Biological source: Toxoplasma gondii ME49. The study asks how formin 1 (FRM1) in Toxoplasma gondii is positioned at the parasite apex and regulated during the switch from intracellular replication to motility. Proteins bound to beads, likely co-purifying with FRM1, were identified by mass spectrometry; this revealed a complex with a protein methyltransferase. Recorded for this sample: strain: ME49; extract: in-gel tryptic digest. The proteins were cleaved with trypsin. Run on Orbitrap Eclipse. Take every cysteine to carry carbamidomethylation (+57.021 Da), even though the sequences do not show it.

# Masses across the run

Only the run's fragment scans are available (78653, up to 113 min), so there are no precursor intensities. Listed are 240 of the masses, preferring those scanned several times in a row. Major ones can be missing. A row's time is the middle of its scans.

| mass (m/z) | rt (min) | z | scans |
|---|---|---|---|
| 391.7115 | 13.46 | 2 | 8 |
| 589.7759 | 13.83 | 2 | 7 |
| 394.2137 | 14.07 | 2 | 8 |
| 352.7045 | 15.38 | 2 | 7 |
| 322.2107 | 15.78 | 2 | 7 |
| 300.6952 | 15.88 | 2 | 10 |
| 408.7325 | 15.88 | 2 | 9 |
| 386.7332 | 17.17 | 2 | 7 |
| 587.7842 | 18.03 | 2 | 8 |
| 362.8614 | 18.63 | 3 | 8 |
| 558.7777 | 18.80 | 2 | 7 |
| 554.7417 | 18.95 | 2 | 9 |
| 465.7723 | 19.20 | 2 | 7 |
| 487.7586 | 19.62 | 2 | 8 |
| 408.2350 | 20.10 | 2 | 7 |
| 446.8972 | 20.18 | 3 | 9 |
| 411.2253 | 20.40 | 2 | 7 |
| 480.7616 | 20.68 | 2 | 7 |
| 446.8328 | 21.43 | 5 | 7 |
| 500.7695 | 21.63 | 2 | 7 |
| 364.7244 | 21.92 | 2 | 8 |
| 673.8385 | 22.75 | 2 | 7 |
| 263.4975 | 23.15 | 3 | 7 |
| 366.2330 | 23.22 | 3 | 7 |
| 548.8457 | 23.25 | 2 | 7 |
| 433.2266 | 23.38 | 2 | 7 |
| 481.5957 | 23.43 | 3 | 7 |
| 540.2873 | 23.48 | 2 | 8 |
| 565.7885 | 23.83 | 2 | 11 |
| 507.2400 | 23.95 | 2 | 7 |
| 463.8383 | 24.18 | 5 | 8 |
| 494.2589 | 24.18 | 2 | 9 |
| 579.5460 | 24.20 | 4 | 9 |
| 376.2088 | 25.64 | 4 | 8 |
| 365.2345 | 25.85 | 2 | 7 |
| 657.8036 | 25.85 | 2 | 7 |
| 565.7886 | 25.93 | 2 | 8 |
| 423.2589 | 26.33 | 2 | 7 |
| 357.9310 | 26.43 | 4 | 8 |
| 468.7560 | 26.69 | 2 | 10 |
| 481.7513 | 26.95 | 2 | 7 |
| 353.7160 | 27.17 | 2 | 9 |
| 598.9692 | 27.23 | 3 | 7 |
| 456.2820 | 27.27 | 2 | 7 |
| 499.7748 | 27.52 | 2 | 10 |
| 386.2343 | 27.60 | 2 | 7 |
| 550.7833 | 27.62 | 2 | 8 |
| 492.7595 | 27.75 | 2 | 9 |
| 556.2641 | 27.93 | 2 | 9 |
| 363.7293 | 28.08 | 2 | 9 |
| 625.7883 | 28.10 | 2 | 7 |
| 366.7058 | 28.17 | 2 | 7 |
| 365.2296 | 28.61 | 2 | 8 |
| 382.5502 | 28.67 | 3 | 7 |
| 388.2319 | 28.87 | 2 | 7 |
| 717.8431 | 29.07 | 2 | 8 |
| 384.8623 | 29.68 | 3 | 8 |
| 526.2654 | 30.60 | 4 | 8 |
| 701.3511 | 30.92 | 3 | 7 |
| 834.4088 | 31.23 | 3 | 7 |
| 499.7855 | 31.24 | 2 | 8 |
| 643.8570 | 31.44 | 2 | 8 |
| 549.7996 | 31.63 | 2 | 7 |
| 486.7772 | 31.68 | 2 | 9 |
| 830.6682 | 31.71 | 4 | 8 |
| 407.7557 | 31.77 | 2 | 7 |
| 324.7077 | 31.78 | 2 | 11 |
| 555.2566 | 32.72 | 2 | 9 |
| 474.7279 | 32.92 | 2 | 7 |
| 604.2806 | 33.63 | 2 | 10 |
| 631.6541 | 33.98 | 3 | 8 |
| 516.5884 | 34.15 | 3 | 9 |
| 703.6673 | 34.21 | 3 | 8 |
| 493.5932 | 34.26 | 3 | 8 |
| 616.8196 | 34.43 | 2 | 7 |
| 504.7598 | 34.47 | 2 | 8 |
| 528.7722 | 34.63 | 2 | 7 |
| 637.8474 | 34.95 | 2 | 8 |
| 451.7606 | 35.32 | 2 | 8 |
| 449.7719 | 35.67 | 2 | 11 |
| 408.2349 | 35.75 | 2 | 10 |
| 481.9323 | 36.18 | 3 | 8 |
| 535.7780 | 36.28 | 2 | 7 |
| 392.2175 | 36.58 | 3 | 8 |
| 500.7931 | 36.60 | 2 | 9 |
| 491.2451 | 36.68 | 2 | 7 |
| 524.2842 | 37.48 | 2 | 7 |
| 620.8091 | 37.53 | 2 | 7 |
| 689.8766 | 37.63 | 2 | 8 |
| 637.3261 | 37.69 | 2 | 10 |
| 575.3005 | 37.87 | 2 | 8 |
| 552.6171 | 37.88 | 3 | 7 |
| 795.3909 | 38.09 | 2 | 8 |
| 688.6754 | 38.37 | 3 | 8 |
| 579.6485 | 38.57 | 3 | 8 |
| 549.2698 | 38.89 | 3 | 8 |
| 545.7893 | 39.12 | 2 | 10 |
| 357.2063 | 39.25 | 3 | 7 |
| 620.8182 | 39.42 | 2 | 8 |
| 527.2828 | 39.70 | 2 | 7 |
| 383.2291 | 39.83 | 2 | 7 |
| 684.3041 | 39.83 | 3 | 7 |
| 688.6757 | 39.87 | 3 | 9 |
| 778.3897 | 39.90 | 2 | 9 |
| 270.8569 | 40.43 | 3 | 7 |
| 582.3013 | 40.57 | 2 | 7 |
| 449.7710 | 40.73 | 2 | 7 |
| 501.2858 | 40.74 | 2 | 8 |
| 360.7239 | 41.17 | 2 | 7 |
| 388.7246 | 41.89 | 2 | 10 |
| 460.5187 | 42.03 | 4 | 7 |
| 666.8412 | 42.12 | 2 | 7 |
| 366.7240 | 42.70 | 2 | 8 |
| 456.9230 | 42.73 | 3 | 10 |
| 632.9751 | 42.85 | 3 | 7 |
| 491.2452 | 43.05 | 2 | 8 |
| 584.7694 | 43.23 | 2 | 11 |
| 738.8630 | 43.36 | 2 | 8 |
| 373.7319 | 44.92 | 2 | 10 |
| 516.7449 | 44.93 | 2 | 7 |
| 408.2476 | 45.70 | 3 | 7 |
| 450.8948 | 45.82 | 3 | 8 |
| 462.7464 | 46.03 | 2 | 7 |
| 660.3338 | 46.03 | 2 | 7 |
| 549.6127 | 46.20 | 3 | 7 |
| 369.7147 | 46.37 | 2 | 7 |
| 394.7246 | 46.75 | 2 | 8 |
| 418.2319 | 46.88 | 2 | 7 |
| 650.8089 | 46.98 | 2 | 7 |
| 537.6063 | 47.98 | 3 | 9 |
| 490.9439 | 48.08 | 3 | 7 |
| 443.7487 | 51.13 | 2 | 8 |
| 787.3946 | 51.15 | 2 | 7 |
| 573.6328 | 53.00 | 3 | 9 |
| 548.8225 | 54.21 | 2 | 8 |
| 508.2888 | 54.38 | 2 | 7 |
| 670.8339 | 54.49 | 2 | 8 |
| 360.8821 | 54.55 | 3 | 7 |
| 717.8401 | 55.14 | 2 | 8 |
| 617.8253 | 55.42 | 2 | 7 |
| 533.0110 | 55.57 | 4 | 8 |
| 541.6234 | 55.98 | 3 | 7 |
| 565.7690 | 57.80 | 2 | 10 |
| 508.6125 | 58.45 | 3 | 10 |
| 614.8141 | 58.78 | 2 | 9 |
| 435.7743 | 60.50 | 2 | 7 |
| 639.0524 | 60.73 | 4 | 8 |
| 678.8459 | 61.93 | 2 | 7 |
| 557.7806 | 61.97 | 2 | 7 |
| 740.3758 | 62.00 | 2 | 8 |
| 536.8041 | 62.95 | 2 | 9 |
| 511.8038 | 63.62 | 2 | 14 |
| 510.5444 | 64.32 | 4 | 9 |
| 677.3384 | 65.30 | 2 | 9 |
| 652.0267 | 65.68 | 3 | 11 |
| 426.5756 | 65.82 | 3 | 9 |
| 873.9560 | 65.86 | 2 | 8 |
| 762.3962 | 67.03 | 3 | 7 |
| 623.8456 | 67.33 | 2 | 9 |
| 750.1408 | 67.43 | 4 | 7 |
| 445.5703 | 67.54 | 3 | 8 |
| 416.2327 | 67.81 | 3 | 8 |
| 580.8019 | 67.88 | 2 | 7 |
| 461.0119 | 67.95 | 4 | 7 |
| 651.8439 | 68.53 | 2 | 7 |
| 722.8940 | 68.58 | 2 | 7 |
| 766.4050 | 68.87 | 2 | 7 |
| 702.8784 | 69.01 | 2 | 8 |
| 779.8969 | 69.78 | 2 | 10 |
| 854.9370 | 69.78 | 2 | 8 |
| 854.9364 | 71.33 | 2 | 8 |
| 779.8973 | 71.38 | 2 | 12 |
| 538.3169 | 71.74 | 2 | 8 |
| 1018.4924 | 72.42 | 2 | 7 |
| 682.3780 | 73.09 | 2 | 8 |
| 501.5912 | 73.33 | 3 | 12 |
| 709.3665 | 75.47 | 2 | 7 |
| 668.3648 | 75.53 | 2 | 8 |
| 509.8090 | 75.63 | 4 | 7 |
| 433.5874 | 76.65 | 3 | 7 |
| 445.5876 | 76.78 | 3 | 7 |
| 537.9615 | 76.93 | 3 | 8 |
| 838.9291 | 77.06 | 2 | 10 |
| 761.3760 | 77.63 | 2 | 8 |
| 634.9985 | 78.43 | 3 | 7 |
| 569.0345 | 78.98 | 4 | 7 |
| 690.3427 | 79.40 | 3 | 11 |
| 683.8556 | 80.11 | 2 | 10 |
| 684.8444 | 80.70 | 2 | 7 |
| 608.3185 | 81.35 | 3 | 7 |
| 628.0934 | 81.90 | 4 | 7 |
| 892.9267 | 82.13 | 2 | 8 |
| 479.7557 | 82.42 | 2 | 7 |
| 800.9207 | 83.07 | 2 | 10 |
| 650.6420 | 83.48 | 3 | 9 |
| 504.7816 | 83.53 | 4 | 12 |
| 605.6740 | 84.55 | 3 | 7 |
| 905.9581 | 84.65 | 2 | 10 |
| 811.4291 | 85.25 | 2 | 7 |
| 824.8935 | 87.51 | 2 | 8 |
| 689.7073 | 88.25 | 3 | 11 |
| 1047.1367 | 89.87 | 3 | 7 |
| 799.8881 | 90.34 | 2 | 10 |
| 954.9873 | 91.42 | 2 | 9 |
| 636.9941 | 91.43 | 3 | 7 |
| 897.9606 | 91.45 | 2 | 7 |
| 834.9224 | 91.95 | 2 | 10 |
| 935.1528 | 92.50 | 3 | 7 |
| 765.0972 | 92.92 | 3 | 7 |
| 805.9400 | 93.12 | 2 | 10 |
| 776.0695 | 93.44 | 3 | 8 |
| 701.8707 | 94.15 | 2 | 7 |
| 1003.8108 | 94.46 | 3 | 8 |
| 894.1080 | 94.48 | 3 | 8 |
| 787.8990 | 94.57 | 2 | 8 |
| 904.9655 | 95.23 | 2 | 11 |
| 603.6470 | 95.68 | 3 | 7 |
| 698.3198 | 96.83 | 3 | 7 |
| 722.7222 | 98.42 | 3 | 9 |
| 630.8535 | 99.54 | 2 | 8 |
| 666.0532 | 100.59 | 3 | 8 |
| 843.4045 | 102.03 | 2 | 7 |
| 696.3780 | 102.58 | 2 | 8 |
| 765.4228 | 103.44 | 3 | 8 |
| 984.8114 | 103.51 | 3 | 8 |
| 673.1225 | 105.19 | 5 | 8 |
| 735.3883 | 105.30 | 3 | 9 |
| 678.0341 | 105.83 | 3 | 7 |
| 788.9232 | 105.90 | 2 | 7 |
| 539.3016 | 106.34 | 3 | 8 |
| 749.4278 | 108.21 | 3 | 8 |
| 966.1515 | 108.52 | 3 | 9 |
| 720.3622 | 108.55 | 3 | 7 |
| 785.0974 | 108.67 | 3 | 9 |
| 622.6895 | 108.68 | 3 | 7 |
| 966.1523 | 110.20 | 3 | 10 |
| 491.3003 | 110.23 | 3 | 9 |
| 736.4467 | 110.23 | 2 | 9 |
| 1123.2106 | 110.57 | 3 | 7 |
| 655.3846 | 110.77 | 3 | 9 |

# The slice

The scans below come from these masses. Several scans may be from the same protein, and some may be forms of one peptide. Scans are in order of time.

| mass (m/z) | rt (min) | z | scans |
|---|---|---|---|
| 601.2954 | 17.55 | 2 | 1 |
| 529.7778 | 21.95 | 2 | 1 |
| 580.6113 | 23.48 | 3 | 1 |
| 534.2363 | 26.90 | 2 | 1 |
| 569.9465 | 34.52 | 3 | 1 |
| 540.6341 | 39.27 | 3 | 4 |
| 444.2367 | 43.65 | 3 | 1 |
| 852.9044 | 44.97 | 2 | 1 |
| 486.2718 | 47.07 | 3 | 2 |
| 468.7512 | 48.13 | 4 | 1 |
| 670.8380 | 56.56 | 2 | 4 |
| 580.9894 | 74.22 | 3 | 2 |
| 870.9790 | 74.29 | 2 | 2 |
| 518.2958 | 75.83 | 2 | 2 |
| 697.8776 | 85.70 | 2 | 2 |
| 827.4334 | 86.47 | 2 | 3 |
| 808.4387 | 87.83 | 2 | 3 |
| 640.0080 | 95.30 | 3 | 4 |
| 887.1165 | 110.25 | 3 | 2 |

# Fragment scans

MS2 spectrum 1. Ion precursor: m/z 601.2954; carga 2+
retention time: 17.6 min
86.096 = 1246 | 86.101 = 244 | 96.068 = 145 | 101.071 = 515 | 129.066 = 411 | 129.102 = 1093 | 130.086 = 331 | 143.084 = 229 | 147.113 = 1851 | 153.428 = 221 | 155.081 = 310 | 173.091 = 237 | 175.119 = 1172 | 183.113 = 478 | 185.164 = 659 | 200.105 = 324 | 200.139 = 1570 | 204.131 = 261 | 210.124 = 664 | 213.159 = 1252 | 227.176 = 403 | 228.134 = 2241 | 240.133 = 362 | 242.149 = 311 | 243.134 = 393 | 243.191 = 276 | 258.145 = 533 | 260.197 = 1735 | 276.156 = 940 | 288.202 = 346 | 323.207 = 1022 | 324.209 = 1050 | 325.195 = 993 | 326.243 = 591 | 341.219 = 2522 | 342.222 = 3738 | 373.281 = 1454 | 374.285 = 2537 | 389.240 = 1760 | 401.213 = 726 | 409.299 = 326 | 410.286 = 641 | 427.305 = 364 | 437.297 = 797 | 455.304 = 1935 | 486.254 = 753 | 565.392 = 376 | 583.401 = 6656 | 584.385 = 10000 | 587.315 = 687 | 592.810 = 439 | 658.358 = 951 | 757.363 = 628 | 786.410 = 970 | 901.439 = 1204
Possible peptides:
  GAATDGAASVPER (prob. 0.90)
Source protein: C2H2-type domain-containing protein (TGME49_239070, S8FB06)
Ion assignments: 175.119 y1 | 401.213 y3 | 587.315 y5 | 658.358 y6 | 786.410 y8 | 901.439 y9 | 129.066 b2 | 200.105 b3 | 101.071 a2

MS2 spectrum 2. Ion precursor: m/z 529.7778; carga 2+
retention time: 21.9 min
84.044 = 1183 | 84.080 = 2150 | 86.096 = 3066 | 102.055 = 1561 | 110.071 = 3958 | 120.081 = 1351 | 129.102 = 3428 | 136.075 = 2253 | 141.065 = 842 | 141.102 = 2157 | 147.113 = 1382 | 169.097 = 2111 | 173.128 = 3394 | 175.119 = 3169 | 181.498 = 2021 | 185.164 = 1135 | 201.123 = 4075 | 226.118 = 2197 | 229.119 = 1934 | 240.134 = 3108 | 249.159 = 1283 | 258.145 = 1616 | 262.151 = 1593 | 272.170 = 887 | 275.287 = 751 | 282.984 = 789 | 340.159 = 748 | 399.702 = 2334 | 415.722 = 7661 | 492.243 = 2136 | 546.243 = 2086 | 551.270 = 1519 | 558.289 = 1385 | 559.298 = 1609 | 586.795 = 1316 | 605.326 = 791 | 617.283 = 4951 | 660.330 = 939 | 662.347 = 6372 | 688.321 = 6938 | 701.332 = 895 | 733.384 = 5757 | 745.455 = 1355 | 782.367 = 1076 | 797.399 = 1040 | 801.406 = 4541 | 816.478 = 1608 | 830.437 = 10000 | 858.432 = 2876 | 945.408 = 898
Possible peptides:
  VEPAGLTESR (prob. 0.99)
Source protein: Uncharacterized protein (TGME49_230180, A0A125YG37)
Ion assignments: 175.119 y1 | 262.151 y2 | 492.243 y4 | 605.326 y5 | 662.347 y6 | 733.384 y7 | 830.437 y8 | 415.722 y8^2+ | 229.119 b2 | 797.399 b8 | 201.123 a2 | 226.118 int. PAG | 84.044 imm E-18 | 86.096 imm L/I | 102.055 imm E

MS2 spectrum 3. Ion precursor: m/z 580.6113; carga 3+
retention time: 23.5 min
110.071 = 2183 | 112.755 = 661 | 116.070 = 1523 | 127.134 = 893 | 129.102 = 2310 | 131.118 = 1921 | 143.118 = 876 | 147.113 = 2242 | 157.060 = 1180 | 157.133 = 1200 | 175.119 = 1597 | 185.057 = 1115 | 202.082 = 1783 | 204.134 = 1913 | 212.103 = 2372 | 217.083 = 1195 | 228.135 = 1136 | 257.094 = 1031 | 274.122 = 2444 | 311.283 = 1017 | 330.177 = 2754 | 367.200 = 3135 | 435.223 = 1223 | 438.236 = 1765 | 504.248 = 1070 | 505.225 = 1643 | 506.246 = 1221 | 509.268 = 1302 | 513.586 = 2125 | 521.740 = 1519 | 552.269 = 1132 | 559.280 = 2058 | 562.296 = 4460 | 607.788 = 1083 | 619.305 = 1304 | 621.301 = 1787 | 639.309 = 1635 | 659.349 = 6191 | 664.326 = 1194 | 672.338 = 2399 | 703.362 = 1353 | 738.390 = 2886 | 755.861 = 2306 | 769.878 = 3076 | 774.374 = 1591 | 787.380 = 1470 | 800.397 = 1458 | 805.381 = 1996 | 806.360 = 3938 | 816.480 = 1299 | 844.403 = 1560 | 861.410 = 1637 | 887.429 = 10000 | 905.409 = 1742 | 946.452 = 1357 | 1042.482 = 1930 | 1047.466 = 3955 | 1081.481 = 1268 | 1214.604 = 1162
Possible peptides:
  SNPNLTAHVTAEDQDK (prob. 0.99)
Source protein: Phosphorylase family protein (TGME49_310640, A0A125YRW4)
Ion assignments: 147.113 y1 | 505.225 y4 | 806.360 y7 | 905.409 y8 | 1042.482 y9 | 521.740 y9^2+ | 607.788 y11^2+ | 664.326 y12^2+ | 769.878 y14^2+ | 513.586 y14^3+ | 202.082 b2 | 129.102 y1-18 | 185.057 b2-17 | 509.268 b10-18^2+ | 110.071 imm H

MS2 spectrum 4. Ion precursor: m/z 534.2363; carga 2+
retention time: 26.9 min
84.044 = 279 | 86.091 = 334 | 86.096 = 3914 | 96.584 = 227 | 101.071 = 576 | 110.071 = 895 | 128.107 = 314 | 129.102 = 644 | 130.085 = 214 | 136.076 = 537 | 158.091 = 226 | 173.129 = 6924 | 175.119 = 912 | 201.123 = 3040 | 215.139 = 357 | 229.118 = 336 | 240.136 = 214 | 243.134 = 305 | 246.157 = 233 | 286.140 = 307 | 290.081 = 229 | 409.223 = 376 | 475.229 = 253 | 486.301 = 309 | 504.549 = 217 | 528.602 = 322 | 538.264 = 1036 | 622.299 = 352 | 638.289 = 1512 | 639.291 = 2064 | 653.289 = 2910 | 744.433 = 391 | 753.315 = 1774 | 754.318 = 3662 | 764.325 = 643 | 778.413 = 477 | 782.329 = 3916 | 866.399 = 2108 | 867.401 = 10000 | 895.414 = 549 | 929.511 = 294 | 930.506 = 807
Possible peptides:
  GDIEDEYAR (prob. 0.99)
Source protein: C2H2-type domain-containing protein (TGME49_239070, S8FB06)
Ion assignments: 175.119 y1 | 246.157 y2 | 409.223 y3 | 538.264 y4 | 653.289 y5 | 782.329 y6 | 895.414 y7 | 286.140 b3 | 158.091 y1-17 | 764.325 y6-18 | 84.044 imm E-18 | 86.096 imm L/I | 136.076 imm Y

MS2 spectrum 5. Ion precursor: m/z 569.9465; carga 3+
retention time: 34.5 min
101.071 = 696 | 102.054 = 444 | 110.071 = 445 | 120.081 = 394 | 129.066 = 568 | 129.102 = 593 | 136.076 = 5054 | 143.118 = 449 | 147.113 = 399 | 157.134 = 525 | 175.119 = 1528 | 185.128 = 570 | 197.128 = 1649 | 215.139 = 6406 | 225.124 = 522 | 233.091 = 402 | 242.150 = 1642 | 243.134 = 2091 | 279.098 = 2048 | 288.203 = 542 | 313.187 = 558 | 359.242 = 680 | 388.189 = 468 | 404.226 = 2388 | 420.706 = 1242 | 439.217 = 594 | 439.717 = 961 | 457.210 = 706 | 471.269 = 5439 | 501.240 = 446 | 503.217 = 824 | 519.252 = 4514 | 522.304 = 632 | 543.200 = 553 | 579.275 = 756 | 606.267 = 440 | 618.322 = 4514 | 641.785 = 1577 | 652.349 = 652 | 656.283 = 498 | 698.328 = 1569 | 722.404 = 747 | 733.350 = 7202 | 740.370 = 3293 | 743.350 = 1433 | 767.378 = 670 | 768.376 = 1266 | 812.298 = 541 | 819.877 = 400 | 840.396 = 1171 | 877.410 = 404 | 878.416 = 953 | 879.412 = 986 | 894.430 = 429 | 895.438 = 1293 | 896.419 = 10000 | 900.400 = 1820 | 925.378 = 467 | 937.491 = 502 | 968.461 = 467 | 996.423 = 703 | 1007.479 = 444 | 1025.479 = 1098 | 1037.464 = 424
Possible peptides:
  GALALASSHCPGDPAQR (prob. 0.99)
Source protein: C2H2-type domain-containing protein (TGME49_239070, S8FB06)
Ion assignments: 175.119 y1 | 471.269 y4 | 740.370 y7 | 900.400 y8 | 1037.464 y9 | 606.267 y11^2+ | 641.785 y12^2+ | 698.328 y13^2+ | 129.066 b2 | 242.150 b3 | 313.187 b4 | 968.461 b10 | 101.071 a2 | 110.071 imm H
Likely also present: ELYDVDTQR (2+), giving 243.134 b2 | 404.226 y3 | 519.252 y4 | 618.322 y5 | 733.350 y6

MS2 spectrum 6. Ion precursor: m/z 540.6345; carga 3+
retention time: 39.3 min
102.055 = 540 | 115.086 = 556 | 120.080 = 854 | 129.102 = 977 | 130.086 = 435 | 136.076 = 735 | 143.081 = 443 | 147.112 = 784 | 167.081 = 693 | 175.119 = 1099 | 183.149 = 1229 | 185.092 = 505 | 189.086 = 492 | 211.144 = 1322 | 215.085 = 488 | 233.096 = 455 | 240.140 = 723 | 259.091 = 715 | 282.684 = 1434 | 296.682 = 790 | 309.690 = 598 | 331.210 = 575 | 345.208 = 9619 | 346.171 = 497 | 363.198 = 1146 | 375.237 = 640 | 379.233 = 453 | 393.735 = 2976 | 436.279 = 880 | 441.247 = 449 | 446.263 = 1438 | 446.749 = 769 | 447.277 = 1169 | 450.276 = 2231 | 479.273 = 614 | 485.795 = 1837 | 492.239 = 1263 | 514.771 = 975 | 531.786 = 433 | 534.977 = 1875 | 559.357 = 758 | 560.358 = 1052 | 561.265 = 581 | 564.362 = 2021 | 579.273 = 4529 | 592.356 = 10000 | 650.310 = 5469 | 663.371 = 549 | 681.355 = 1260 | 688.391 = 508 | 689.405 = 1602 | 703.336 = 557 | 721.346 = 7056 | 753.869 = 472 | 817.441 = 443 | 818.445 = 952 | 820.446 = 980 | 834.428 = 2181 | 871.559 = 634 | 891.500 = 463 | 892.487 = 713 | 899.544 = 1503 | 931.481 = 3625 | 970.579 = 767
Possible peptides:
  AGPRPLPPLAASETSR (prob. 0.99)
Source protein: C2H2-type domain-containing protein (TGME49_239070, S8FB06)
Ion assignments: 175.119 y1 | 363.198 y3 | 492.239 y4 | 579.273 y5 | 650.310 y6 | 721.346 y7 | 834.428 y8 | 931.481 y9 | 514.771 y10^2+ | 479.273 b5 | 240.140 b5^2+ | 592.356 b6 | 296.682 b6^2+ | 689.405 b7 | 345.208 b7^2+ | 393.735 b8^2+ | 899.544 b9 | 450.276 b9^2+ | 970.579 b10 | 485.795 b10^2+ | 346.171 y3-17 | 561.265 y5-18 | 703.336 y7-18 | 564.362 a6 | 115.086 int. AA-28 | 143.081 int. AA | 183.149 int. PL-28 | 189.086 int. TS | 211.144 int. PL | 379.233 int. PPLA | 102.055 imm E

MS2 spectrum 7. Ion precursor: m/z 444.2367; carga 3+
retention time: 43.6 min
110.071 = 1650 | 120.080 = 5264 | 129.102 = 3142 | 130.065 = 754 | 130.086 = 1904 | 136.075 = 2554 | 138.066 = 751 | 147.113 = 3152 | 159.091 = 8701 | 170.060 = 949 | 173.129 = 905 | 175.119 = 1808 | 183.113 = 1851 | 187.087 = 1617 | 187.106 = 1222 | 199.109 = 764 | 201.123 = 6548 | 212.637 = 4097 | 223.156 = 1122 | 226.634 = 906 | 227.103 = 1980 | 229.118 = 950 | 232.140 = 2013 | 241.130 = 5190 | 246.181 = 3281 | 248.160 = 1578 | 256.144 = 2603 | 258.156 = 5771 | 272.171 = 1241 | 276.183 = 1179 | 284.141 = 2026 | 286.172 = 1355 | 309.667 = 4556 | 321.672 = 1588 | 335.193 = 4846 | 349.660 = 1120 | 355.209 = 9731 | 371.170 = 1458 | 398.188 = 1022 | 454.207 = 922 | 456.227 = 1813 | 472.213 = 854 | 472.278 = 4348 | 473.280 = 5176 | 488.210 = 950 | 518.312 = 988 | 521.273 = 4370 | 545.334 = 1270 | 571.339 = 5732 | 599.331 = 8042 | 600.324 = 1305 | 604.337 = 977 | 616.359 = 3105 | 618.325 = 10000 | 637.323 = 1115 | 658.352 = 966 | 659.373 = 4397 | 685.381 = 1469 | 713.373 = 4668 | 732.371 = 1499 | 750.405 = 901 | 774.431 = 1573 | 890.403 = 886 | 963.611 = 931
Possible peptides:
  TRPPFNPWSTK (prob. 0.99)
Source protein: Uncharacterized protein (TGME49_230180, A0A125YG37)
Ion assignments: 147.113 y1 | 248.160 y2 | 335.193 y3 | 521.273 y4 | 618.325 y5 | 309.667 y5^2+ | 732.371 y6 | 258.156 b2 | 355.209 b3 | 226.634 b4^2+ | 599.331 b5 | 713.373 b6 | 129.102 y1-18 | 130.086 y1-17 | 241.130 b2-17 | 571.339 a5 | 685.381 a6 | 256.144 int. PW-28 | 284.141 int. PW | 371.170 int. PWS | 456.227 int. PPFN | 120.080 imm F | 159.091 imm W

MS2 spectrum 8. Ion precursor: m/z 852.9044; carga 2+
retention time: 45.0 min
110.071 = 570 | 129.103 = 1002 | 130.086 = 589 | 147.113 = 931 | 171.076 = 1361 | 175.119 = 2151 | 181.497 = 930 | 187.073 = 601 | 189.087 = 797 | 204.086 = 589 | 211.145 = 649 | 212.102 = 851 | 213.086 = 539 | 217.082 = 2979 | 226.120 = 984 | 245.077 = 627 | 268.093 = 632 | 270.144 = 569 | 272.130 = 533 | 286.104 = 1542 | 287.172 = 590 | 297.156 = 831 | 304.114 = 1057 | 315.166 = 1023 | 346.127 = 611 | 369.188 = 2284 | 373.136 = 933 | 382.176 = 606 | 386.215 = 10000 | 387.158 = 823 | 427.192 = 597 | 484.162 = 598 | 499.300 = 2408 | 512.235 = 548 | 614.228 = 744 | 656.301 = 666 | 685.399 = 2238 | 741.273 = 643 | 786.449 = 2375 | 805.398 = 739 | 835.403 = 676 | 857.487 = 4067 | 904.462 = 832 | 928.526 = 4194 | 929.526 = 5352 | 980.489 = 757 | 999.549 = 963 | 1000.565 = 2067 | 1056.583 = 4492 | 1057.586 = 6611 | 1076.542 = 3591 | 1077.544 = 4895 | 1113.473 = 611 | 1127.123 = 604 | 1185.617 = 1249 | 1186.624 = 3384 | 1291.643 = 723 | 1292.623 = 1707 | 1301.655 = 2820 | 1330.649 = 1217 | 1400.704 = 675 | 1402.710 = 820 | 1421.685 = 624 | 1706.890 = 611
Possible peptides:
  TDSTDEGAAATSVIPNR (prob. 0.99)
Source protein: Uncharacterized protein (TGME49_230180, A0A125YG37)
Ion assignments: 175.119 y1 | 386.215 y3 | 499.300 y4 | 685.399 y6 | 786.449 y7 | 857.487 y8 | 928.526 y9 | 1056.583 y11 | 1185.617 y12 | 217.082 b2 | 304.114 b3 | 369.188 y3-17 | 286.104 b3-18 | 189.087 a2 | 187.073 int. EG | 211.145 int. IP | 212.102 int. PN | 245.077 int. DE | 315.166 int. AAAT | 346.127 int. TDE | 373.136 int. DEGA

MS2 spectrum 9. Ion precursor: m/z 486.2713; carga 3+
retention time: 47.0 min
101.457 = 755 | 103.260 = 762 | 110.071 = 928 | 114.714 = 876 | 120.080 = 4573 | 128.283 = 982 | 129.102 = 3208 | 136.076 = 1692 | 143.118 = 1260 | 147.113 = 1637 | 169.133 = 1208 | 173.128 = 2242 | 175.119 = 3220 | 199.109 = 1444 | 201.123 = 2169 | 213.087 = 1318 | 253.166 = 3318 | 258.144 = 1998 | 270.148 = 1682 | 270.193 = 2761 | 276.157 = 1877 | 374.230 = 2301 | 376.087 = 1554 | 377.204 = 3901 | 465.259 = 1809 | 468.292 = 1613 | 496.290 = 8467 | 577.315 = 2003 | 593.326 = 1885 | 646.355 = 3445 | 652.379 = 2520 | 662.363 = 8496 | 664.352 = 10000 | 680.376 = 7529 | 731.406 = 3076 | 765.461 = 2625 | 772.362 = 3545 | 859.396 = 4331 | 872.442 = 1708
Possible peptides:
  LRPEPSLSSLTEK (prob. 0.99)
Source protein: Uncharacterized protein (TGME49_230180, A0A125YG37)
Ion assignments: 147.113 y1 | 276.157 y2 | 377.204 y3 | 577.315 y5 | 664.352 y6 | 270.193 b2 | 496.290 b4 | 680.376 b6 | 129.102 y1-18 | 258.144 y2-18 | 253.166 b2-17 | 175.119 b3-18^2+ | 662.363 b6-18 | 468.292 a4 | 652.379 a6 | 173.128 int. SL-28 | 201.123 int. SL

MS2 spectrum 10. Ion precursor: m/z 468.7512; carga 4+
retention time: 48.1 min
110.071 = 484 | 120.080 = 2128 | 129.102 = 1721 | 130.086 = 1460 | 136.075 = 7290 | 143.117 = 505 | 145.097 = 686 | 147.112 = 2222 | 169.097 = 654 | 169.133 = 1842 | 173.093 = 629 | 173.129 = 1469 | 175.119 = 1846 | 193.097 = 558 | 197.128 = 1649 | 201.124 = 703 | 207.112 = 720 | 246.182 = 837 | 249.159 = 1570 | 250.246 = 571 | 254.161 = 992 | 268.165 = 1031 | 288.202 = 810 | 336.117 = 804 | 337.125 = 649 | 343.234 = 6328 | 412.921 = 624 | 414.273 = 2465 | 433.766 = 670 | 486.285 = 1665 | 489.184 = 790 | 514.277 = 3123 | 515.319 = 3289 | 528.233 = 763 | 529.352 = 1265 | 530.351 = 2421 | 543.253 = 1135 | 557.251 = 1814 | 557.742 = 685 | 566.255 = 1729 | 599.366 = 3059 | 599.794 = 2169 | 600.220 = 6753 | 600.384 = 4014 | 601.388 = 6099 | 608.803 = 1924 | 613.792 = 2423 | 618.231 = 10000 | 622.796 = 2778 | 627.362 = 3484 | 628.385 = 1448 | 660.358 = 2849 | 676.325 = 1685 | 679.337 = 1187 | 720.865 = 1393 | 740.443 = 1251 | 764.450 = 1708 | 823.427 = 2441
Possible peptides:
  ECGRDPRPYLLTAPVK (prob. 0.99)
Source protein: Phosphorylase family protein (TGME49_310640, A0A125YRW4)
Ion assignments: 147.112 y1 | 246.182 y2 | 343.234 y3 | 414.273 y4 | 515.319 y5 | 618.231 b5 | 566.255 b9^2+ | 622.796 b10^2+ | 679.337 b11^2+ | 129.102 y1-18 | 130.086 y1-17 | 249.159 y5-18^2+ | 600.220 b5-18 | 557.251 b9-18^2+ | 557.742 b9-17^2+ | 613.792 b10-18^2+ | 720.865 b12-18^2+ | 145.097 int. TA-28 | 169.097 int. AP | 169.133 int. PV-28 | 173.093 int. TA | 197.128 int. PV | 254.161 int. PR | 268.165 int. APV | 514.277 int. PRPY | 627.362 int. PRPYL | 740.443 int. PRPYLL | 136.075 imm Y

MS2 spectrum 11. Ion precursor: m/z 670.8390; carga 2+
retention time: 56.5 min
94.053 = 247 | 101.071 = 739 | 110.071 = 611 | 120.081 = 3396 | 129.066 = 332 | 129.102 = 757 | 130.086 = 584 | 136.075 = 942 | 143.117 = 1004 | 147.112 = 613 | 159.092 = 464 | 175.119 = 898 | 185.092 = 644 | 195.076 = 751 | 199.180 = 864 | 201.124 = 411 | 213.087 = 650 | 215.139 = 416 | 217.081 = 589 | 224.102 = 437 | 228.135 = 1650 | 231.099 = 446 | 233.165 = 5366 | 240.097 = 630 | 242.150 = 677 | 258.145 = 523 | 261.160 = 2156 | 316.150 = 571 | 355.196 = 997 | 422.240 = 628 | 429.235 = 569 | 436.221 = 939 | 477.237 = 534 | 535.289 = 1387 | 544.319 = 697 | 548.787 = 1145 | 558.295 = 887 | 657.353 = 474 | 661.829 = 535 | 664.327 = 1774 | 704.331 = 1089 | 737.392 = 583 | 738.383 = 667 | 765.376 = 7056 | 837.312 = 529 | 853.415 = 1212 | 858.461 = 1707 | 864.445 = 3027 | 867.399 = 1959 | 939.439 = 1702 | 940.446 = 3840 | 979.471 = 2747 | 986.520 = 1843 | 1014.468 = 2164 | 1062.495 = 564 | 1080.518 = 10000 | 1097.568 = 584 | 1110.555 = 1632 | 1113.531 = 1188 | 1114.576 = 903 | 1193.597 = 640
Possible peptides:
  FLTDVTEVSSSR (prob. 0.99)
Source protein: Phosphorylase family protein (TGME49_310640, A0A125YRW4)
Ion assignments: 175.119 y1 | 436.221 y4 | 535.289 y5 | 664.327 y6 | 765.376 y7 | 864.445 y8 | 979.471 y9 | 1080.518 y10 | 1193.597 y11 | 261.160 b2 | 477.237 b4 | 558.295 b5-18 | 233.165 a2 | 661.829 precursor-18^2+ | 201.124 int. VT | 213.087 int. TE-18 | 215.139 int. LT | 217.081 int. TD | 231.099 int. TE | 316.150 int. TDV | 429.235 int. LTDV | 120.081 imm F
Likely also present: LLQQWQQQIR (2+), giving 544.319 y4 | 858.461 y6 | 986.520 y7 | 1114.576 y8

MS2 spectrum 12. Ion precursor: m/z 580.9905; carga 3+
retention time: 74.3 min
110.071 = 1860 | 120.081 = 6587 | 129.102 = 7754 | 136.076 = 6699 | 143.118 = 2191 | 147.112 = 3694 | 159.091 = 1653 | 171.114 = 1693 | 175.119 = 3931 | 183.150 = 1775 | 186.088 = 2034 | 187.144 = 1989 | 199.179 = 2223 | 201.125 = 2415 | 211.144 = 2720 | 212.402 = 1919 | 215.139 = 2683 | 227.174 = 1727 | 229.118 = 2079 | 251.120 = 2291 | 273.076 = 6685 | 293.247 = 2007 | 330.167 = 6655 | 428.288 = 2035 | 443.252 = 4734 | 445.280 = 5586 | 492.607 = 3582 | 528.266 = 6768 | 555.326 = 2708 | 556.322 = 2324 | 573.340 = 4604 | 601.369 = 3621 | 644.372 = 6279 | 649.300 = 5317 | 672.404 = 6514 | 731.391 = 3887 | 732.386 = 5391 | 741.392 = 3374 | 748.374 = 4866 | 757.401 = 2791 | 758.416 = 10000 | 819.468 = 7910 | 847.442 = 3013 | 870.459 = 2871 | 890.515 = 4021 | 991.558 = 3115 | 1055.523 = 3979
Possible peptides:
  LTDLIEANLNAQGAAVK (prob. 0.99)
Source protein: Phosphorylase family protein (TGME49_310640, A0A125YRW4)
Ion assignments: 147.112 y1 | 445.280 y5 | 573.340 y6 | 644.372 y7 | 758.416 y8 | 215.139 b2 | 330.167 b3 | 443.252 b4 | 870.459 b8 | 129.102 y1-18 | 741.392 y8-17 | 187.144 a2

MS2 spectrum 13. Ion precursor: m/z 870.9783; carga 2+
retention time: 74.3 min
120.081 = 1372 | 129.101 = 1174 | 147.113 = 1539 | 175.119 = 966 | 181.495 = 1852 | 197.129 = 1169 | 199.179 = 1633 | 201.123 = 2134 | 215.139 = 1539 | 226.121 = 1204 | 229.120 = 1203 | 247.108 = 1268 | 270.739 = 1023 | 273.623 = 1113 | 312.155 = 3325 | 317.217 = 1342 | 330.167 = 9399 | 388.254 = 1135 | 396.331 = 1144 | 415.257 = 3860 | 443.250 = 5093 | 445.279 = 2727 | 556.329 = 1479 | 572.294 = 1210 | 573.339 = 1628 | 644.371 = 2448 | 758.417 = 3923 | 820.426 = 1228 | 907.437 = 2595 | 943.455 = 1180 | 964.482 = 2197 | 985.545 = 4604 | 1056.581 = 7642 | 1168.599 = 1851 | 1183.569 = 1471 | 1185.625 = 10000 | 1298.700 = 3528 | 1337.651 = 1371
Same neutral mass as scan 12, in a different charge state and at about the same time. Recurring here: scan 12's b2, b3, b4, y1, y5, y6, y7 and y8.
Possible peptides:
  LTDLIEANLNAQGAAVK (prob. 0.99)
Source protein: Phosphorylase family protein (TGME49_310640, A0A125YRW4)
Ion assignments: 147.113 y1 | 317.217 y3 | 388.254 y4 | 445.279 y5 | 573.339 y6 | 644.371 y7 | 758.417 y8 | 985.545 y10 | 1056.581 y11 | 1185.625 y12 | 1298.700 y13 | 215.139 b2 | 330.167 b3 | 443.250 b4 | 556.329 b5 | 129.101 y1-18 | 197.129 b2-18 | 312.155 b3-18 | 415.257 a4 | 201.123 int. DL-28 | 229.120 int. DL

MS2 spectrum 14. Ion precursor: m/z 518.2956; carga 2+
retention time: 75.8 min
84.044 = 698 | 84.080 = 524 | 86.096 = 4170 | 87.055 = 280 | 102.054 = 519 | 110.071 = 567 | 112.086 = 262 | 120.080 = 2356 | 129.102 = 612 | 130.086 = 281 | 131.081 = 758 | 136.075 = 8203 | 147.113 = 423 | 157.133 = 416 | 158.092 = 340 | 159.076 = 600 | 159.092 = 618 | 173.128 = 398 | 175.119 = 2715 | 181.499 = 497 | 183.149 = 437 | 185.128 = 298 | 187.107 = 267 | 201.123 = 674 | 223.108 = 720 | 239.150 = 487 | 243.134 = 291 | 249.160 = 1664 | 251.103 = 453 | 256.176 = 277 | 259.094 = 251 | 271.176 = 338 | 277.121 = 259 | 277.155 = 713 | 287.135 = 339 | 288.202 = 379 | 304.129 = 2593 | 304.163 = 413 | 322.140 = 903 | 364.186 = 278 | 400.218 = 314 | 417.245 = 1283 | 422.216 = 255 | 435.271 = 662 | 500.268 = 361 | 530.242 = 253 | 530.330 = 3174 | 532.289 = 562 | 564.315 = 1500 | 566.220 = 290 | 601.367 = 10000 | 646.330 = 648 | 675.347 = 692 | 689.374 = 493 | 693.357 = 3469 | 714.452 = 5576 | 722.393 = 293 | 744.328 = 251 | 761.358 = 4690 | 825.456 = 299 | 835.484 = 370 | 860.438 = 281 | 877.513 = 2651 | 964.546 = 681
Possible peptides:
  ASYLALLER (prob. 0.99)
Source protein: C2H2-type domain-containing protein (TGME49_239070, S8FB06)
Ion assignments: 175.119 y1 | 304.163 y2 | 417.245 y3 | 530.330 y4 | 601.367 y5 | 714.452 y6 | 877.513 y7 | 964.546 y8 | 159.076 b2 | 322.140 b3 | 158.092 y1-17 | 287.135 y2-17 | 400.218 y3-17 | 304.129 b3-18 | 131.081 a2 | 157.133 int. LA-28 | 185.128 int. LA | 223.108 int. SY-28 | 243.134 int. LE | 249.160 int. YL-28 | 251.103 int. SY | 277.155 int. YL | 364.186 int. SYL | 84.044 imm E-18 | 86.096 imm L/I | 102.054 imm E | 112.086 imm R-17 | 136.075 imm Y
Likely also present: VRFENDVEEFLR (3+), giving 256.176 b2 | 288.202 y2 | 435.271 y3 | 532.289 b4 | 564.315 y4 | 646.330 b5 | 693.357 y5 | 761.358 b6

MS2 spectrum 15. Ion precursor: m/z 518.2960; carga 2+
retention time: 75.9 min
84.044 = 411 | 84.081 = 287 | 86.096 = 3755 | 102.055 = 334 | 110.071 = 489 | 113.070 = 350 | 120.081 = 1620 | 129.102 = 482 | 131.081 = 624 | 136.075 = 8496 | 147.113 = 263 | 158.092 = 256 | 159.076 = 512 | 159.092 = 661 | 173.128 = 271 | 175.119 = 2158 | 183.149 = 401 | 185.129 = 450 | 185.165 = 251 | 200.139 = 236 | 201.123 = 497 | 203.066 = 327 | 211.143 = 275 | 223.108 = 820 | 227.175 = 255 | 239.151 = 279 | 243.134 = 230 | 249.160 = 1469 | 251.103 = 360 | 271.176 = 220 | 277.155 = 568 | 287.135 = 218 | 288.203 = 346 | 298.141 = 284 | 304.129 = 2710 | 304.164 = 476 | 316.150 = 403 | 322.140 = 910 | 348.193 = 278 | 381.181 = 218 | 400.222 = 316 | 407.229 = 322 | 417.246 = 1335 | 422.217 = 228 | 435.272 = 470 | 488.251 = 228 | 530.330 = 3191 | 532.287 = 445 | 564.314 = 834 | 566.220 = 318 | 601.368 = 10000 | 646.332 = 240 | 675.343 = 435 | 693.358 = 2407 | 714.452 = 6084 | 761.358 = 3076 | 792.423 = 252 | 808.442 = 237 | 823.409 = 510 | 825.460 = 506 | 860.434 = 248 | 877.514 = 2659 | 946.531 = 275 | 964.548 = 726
Same precursor as scan 14 and at about the same time. Shared peaks include that scan's y1, y2, y3, y4, y5, y6, y7 and y8.
Possible peptides:
  ASYLALLER (prob. 0.99)
Source protein: C2H2-type domain-containing protein (TGME49_239070, S8FB06)
Ion assignments: 175.119 y1 | 304.164 y2 | 417.246 y3 | 530.330 y4 | 601.368 y5 | 714.452 y6 | 877.514 y7 | 964.548 y8 | 159.076 b2 | 322.140 b3 | 158.092 y1-17 | 287.135 y2-17 | 400.222 y3-17 | 946.531 y8-18 | 304.129 b3-18 | 488.251 b5-18 | 131.081 a2 | 185.129 int. LA | 223.108 int. SY-28 | 227.175 int. LL | 243.134 int. LE | 249.160 int. YL-28 | 251.103 int. SY | 277.155 int. YL | 348.193 int. YLA | 84.044 imm E-18 | 86.096 imm L/I | 102.055 imm E | 136.075 imm Y
Likely also present: VRFENDVEEFLR (3+), giving 288.203 y2 | 435.272 y3 | 532.287 b4 | 564.314 y4 | 646.332 b5 | 693.358 y5 | 761.358 b6 | 792.423 y6

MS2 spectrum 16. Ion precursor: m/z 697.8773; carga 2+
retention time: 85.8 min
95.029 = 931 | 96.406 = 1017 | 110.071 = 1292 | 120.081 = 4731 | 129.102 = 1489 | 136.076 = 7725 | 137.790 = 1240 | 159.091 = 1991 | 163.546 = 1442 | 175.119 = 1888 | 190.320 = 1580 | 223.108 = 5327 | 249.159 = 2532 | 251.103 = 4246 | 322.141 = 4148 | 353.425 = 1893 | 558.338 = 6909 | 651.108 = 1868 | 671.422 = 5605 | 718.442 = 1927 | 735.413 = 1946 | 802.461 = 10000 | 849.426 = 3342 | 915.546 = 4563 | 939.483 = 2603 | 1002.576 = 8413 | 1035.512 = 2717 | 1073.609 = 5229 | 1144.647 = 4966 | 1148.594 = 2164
Possible peptides:
  SYAASLMIGLVNR (prob. 0.99)
Source protein: Phosphorylase family protein (TGME49_310640, A0A125YRW4)
Ion assignments: 175.119 y1 | 558.338 y5 | 671.422 y6 | 802.461 y7 | 915.546 y8 | 1002.576 y9 | 1073.609 y10 | 1144.647 y11 | 251.103 b2 | 322.141 b3 | 223.108 a2 | 136.076 imm Y

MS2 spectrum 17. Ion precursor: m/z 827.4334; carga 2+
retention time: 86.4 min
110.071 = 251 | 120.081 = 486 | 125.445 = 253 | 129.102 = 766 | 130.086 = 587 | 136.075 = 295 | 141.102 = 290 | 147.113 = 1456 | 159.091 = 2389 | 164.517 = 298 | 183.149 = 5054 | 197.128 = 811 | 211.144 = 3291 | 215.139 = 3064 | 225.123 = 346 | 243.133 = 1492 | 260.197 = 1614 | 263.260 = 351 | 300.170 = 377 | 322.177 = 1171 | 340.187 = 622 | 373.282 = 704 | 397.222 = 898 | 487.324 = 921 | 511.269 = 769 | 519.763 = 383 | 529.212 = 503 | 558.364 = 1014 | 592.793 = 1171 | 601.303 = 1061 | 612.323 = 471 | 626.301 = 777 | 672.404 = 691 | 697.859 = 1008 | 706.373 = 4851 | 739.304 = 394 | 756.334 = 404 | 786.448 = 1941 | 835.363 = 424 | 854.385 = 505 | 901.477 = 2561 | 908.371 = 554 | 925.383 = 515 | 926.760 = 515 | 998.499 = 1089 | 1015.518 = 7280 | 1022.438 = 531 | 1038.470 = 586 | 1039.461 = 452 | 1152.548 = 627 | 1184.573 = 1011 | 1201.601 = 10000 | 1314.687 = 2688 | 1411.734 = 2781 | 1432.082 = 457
Possible peptides:
  ELPLWNDNNANLLK (prob. 0.99)
Source protein: Phosphorylase family protein (TGME49_310640, A0A125YRW4)
Ion assignments: 147.113 y1 | 260.197 y2 | 373.282 y3 | 487.324 y4 | 558.364 y5 | 672.404 y6 | 786.448 y7 | 901.477 y8 | 1015.518 y9 | 1201.601 y10 | 601.303 y10^2+ | 1314.687 y11 | 1411.734 y12 | 706.373 y12^2+ | 243.133 b2 | 340.187 b3 | 129.102 y1-18 | 130.086 y1-17 | 998.499 y9-17 | 1184.573 y10-17 | 592.793 y10-17^2+ | 697.859 y12-17^2+ | 225.123 b2-18 | 322.177 b3-18 | 215.139 a2 | 183.149 int. LP-28 | 211.144 int. LP | 300.170 int. LW | 397.222 int. PLW | 511.269 int. PLWN | 159.091 imm W

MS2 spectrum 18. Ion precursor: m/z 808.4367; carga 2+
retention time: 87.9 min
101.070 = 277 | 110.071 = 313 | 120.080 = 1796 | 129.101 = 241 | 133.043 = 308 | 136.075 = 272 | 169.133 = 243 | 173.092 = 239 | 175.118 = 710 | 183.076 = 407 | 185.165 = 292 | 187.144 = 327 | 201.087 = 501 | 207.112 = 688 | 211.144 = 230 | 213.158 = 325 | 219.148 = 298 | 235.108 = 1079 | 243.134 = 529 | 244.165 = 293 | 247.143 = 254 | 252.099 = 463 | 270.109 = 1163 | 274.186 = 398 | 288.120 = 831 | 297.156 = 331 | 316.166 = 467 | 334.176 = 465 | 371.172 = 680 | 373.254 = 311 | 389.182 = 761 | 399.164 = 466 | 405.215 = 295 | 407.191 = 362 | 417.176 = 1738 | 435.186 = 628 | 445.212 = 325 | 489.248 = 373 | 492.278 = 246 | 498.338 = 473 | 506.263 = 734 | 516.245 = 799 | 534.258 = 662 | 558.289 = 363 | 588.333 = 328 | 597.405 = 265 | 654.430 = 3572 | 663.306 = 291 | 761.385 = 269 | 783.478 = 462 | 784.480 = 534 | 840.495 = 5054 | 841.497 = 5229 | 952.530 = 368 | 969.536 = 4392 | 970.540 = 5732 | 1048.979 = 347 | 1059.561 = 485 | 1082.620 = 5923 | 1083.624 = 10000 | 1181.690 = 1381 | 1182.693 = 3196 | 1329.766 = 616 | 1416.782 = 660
Possible peptides:
  EASFVLEGEPLAVVR (prob. 0.99)
Source protein: Phosphorylase family protein (TGME49_310640, A0A125YRW4)
Ion assignments: 175.118 y1 | 274.186 y2 | 373.254 y3 | 654.430 y6 | 783.478 y7 | 840.495 y8 | 969.536 y9 | 1082.620 y10 | 1181.690 y11 | 201.087 b2 | 288.120 b3 | 435.186 b4 | 534.258 b5 | 183.076 b2-18 | 270.109 b3-18 | 417.176 b4-18 | 516.245 b5-18 | 173.092 a2 | 407.191 a4 | 506.263 a5 | 185.165 int. VL-28 | 207.112 int. SF-28 | 211.144 int. PL | 213.158 int. VL | 219.148 int. FV-28 | 235.108 int. SF | 243.134 int. LE | 247.143 int. FV | 316.166 int. SFV-18 | 334.176 int. SFV | 405.215 int. ASFV | 120.080 imm F | 841.497 y8 isotope

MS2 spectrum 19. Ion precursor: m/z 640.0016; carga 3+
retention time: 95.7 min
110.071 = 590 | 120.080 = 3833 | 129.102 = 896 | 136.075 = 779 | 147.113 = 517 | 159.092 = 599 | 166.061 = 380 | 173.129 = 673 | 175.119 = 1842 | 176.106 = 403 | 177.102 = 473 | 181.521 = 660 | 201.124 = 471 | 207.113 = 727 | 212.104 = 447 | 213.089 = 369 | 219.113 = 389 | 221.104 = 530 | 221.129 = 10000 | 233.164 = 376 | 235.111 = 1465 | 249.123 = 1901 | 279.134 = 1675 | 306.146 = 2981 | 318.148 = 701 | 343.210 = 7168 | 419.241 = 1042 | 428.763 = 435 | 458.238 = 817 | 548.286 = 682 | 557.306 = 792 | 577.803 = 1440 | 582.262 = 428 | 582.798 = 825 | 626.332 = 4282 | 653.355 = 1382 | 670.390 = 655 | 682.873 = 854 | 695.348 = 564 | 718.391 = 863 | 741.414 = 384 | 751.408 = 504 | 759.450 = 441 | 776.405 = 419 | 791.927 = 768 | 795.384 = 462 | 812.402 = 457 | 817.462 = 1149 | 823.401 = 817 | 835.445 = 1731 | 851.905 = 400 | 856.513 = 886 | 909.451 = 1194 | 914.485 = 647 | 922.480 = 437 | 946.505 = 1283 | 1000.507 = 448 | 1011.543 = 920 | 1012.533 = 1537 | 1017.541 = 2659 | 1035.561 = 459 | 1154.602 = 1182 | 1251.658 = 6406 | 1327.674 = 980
Possible peptides:
  TFSFALPHAEFLVDPAR (prob. 0.99)
Source protein: C2H2-type domain-containing protein (TGME49_239070, S8FB06)
Ion assignments: 175.119 y1 | 343.210 y3 | 458.238 y4 | 557.306 y5 | 670.390 y6 | 817.462 y7 | 946.505 y8 | 1017.541 y9 | 1154.602 y10 | 577.803 y10^2+ | 1251.658 y11 | 626.332 y11^2+ | 682.873 y12^2+ | 718.391 y13^2+ | 791.927 y14^2+ | 835.445 y15^2+ | 249.123 b2 | 1000.507 y9-17 | 318.148 b3-18 | 221.129 a2 | 207.113 int. FS-28 | 213.089 int. DP | 219.113 int. FA | 235.111 int. FS | 306.146 int. SFA | 419.241 int. ALPH | 110.071 imm H | 120.080 imm F

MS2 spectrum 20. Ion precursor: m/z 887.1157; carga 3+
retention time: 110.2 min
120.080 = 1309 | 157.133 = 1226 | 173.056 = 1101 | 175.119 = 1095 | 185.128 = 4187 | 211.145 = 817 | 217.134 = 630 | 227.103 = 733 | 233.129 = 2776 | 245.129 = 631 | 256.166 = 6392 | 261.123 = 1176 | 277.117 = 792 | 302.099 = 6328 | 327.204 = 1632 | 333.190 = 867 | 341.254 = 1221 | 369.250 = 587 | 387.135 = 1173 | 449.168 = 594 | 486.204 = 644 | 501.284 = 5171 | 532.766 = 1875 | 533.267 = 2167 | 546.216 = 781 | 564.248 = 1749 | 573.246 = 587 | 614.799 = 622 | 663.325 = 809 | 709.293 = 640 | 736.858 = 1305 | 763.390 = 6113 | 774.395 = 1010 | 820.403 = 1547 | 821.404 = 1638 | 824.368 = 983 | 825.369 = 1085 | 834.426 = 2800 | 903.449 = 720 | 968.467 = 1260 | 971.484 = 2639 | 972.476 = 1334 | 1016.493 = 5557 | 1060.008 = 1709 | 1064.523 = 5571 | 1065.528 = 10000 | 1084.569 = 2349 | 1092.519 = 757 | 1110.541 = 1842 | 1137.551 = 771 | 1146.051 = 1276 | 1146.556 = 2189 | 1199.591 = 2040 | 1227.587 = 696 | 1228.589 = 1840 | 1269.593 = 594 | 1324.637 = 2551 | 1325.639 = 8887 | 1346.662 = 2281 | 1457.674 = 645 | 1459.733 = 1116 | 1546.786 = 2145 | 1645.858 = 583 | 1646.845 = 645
Possible peptides:
  LAALATSPECVSLFDLHAPFASWR (prob. 0.99)
Source protein: C2H2-type domain-containing protein (TGME49_239070, S8FB06)
Ion assignments: 175.119 y1 | 763.390 y6 | 834.426 y7 | 971.484 y8 | 1084.569 y9 | 1199.591 y10 | 1346.662 y11 | 1546.786 y13 | 1645.858 y14 | 903.449 y15^2+ | 1016.493 y17^2+ | 1060.008 y18^2+ | 1110.541 y19^2+ | 1146.051 y20^2+ | 185.128 b2 | 256.166 b3 | 369.250 b4 | 157.133 a2 | 341.254 a4 | 327.204 int. AALA | 387.135 int. PEC | 486.204 int. PECV | 120.080 imm F | 1146.556 y20^2+ isotope
Likely also present: DGEFPYPFGFDPAWK (2+), giving 173.056 b2 | 302.099 b3 | 333.190 y2 | 449.168 b4 | 501.284 y4 | 546.216 b5 | 820.403 y7 | 1064.523 y9 | 1227.587 y10 | 1324.637 y11

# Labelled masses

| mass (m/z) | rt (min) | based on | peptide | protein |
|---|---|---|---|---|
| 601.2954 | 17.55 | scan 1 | GAATDGAASVPER | C2H2-type domain-containing protein (S8FB06) |
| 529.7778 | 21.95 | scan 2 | VEPAGLTESR | Uncharacterized protein (A0A125YG37) |
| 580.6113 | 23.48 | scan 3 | SNPNLTAHVTAEDQDK | Phosphorylase family protein (A0A125YRW4) |
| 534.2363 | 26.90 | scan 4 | GDIEDEYAR | C2H2-type domain-containing protein (S8FB06) |
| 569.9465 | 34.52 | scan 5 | GALALASSHCPGDPAQR | C2H2-type domain-containing protein (S8FB06) |
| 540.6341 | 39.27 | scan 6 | AGPRPLPPLAASETSR | C2H2-type domain-containing protein (S8FB06) |
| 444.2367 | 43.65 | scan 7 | TRPPFNPWSTK | Uncharacterized protein (A0A125YG37) |
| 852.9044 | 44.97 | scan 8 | TDSTDEGAAATSVIPNR | Uncharacterized protein (A0A125YG37) |
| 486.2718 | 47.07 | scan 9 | LRPEPSLSSLTEK | Uncharacterized protein (A0A125YG37) |
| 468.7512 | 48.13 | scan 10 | ECGRDPRPYLLTAPVK | Phosphorylase family protein (A0A125YRW4) |
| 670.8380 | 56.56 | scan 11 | FLTDVTEVSSSR | Phosphorylase family protein (A0A125YRW4) |
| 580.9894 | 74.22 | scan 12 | LTDLIEANLNAQGAAVK | Phosphorylase family protein (A0A125YRW4) |
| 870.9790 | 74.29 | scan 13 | LTDLIEANLNAQGAAVK | Phosphorylase family protein (A0A125YRW4) |
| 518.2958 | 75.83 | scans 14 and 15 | ASYLALLER | C2H2-type domain-containing protein (S8FB06) |
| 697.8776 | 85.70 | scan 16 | SYAASLMIGLVNR | Phosphorylase family protein (A0A125YRW4) |
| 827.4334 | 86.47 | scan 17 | ELPLWNDNNANLLK | Phosphorylase family protein (A0A125YRW4) |
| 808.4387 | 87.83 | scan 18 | EASFVLEGEPLAVVR | Phosphorylase family protein (A0A125YRW4) |
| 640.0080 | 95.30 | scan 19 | TFSFALPHAEFLVDPAR | C2H2-type domain-containing protein (S8FB06) |
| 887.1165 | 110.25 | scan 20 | LAALATSPECVSLFDLHAPFASWR | C2H2-type domain-containing protein (S8FB06) |

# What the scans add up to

- Scans 1, 4, 5, 6, 14, 15, 19 and 20: 7 peptides of C2H2-type domain-containing protein (TGME49_239070, S8FB06). These scans cover residues 166-194, 213-236, 245-261, 323-331, 401-409 and 494-510 of its 589 residues.
- Scans 2, 7, 8 and 9: 4 peptides of Uncharacterized protein (TGME49_230180, A0A125YG37). These scans cover residues 202-218, 337-359 and 428-438 of its 542 residues.
- Scans 3, 10, 11, 12, 13, 16, 17 and 18: 7 peptides of Phosphorylase family protein (TGME49_310640, A0A125YRW4). These scans cover residues 47-58, 92-106, 149-164, 169-185, 202-215 and 249-277 of its 303 residues.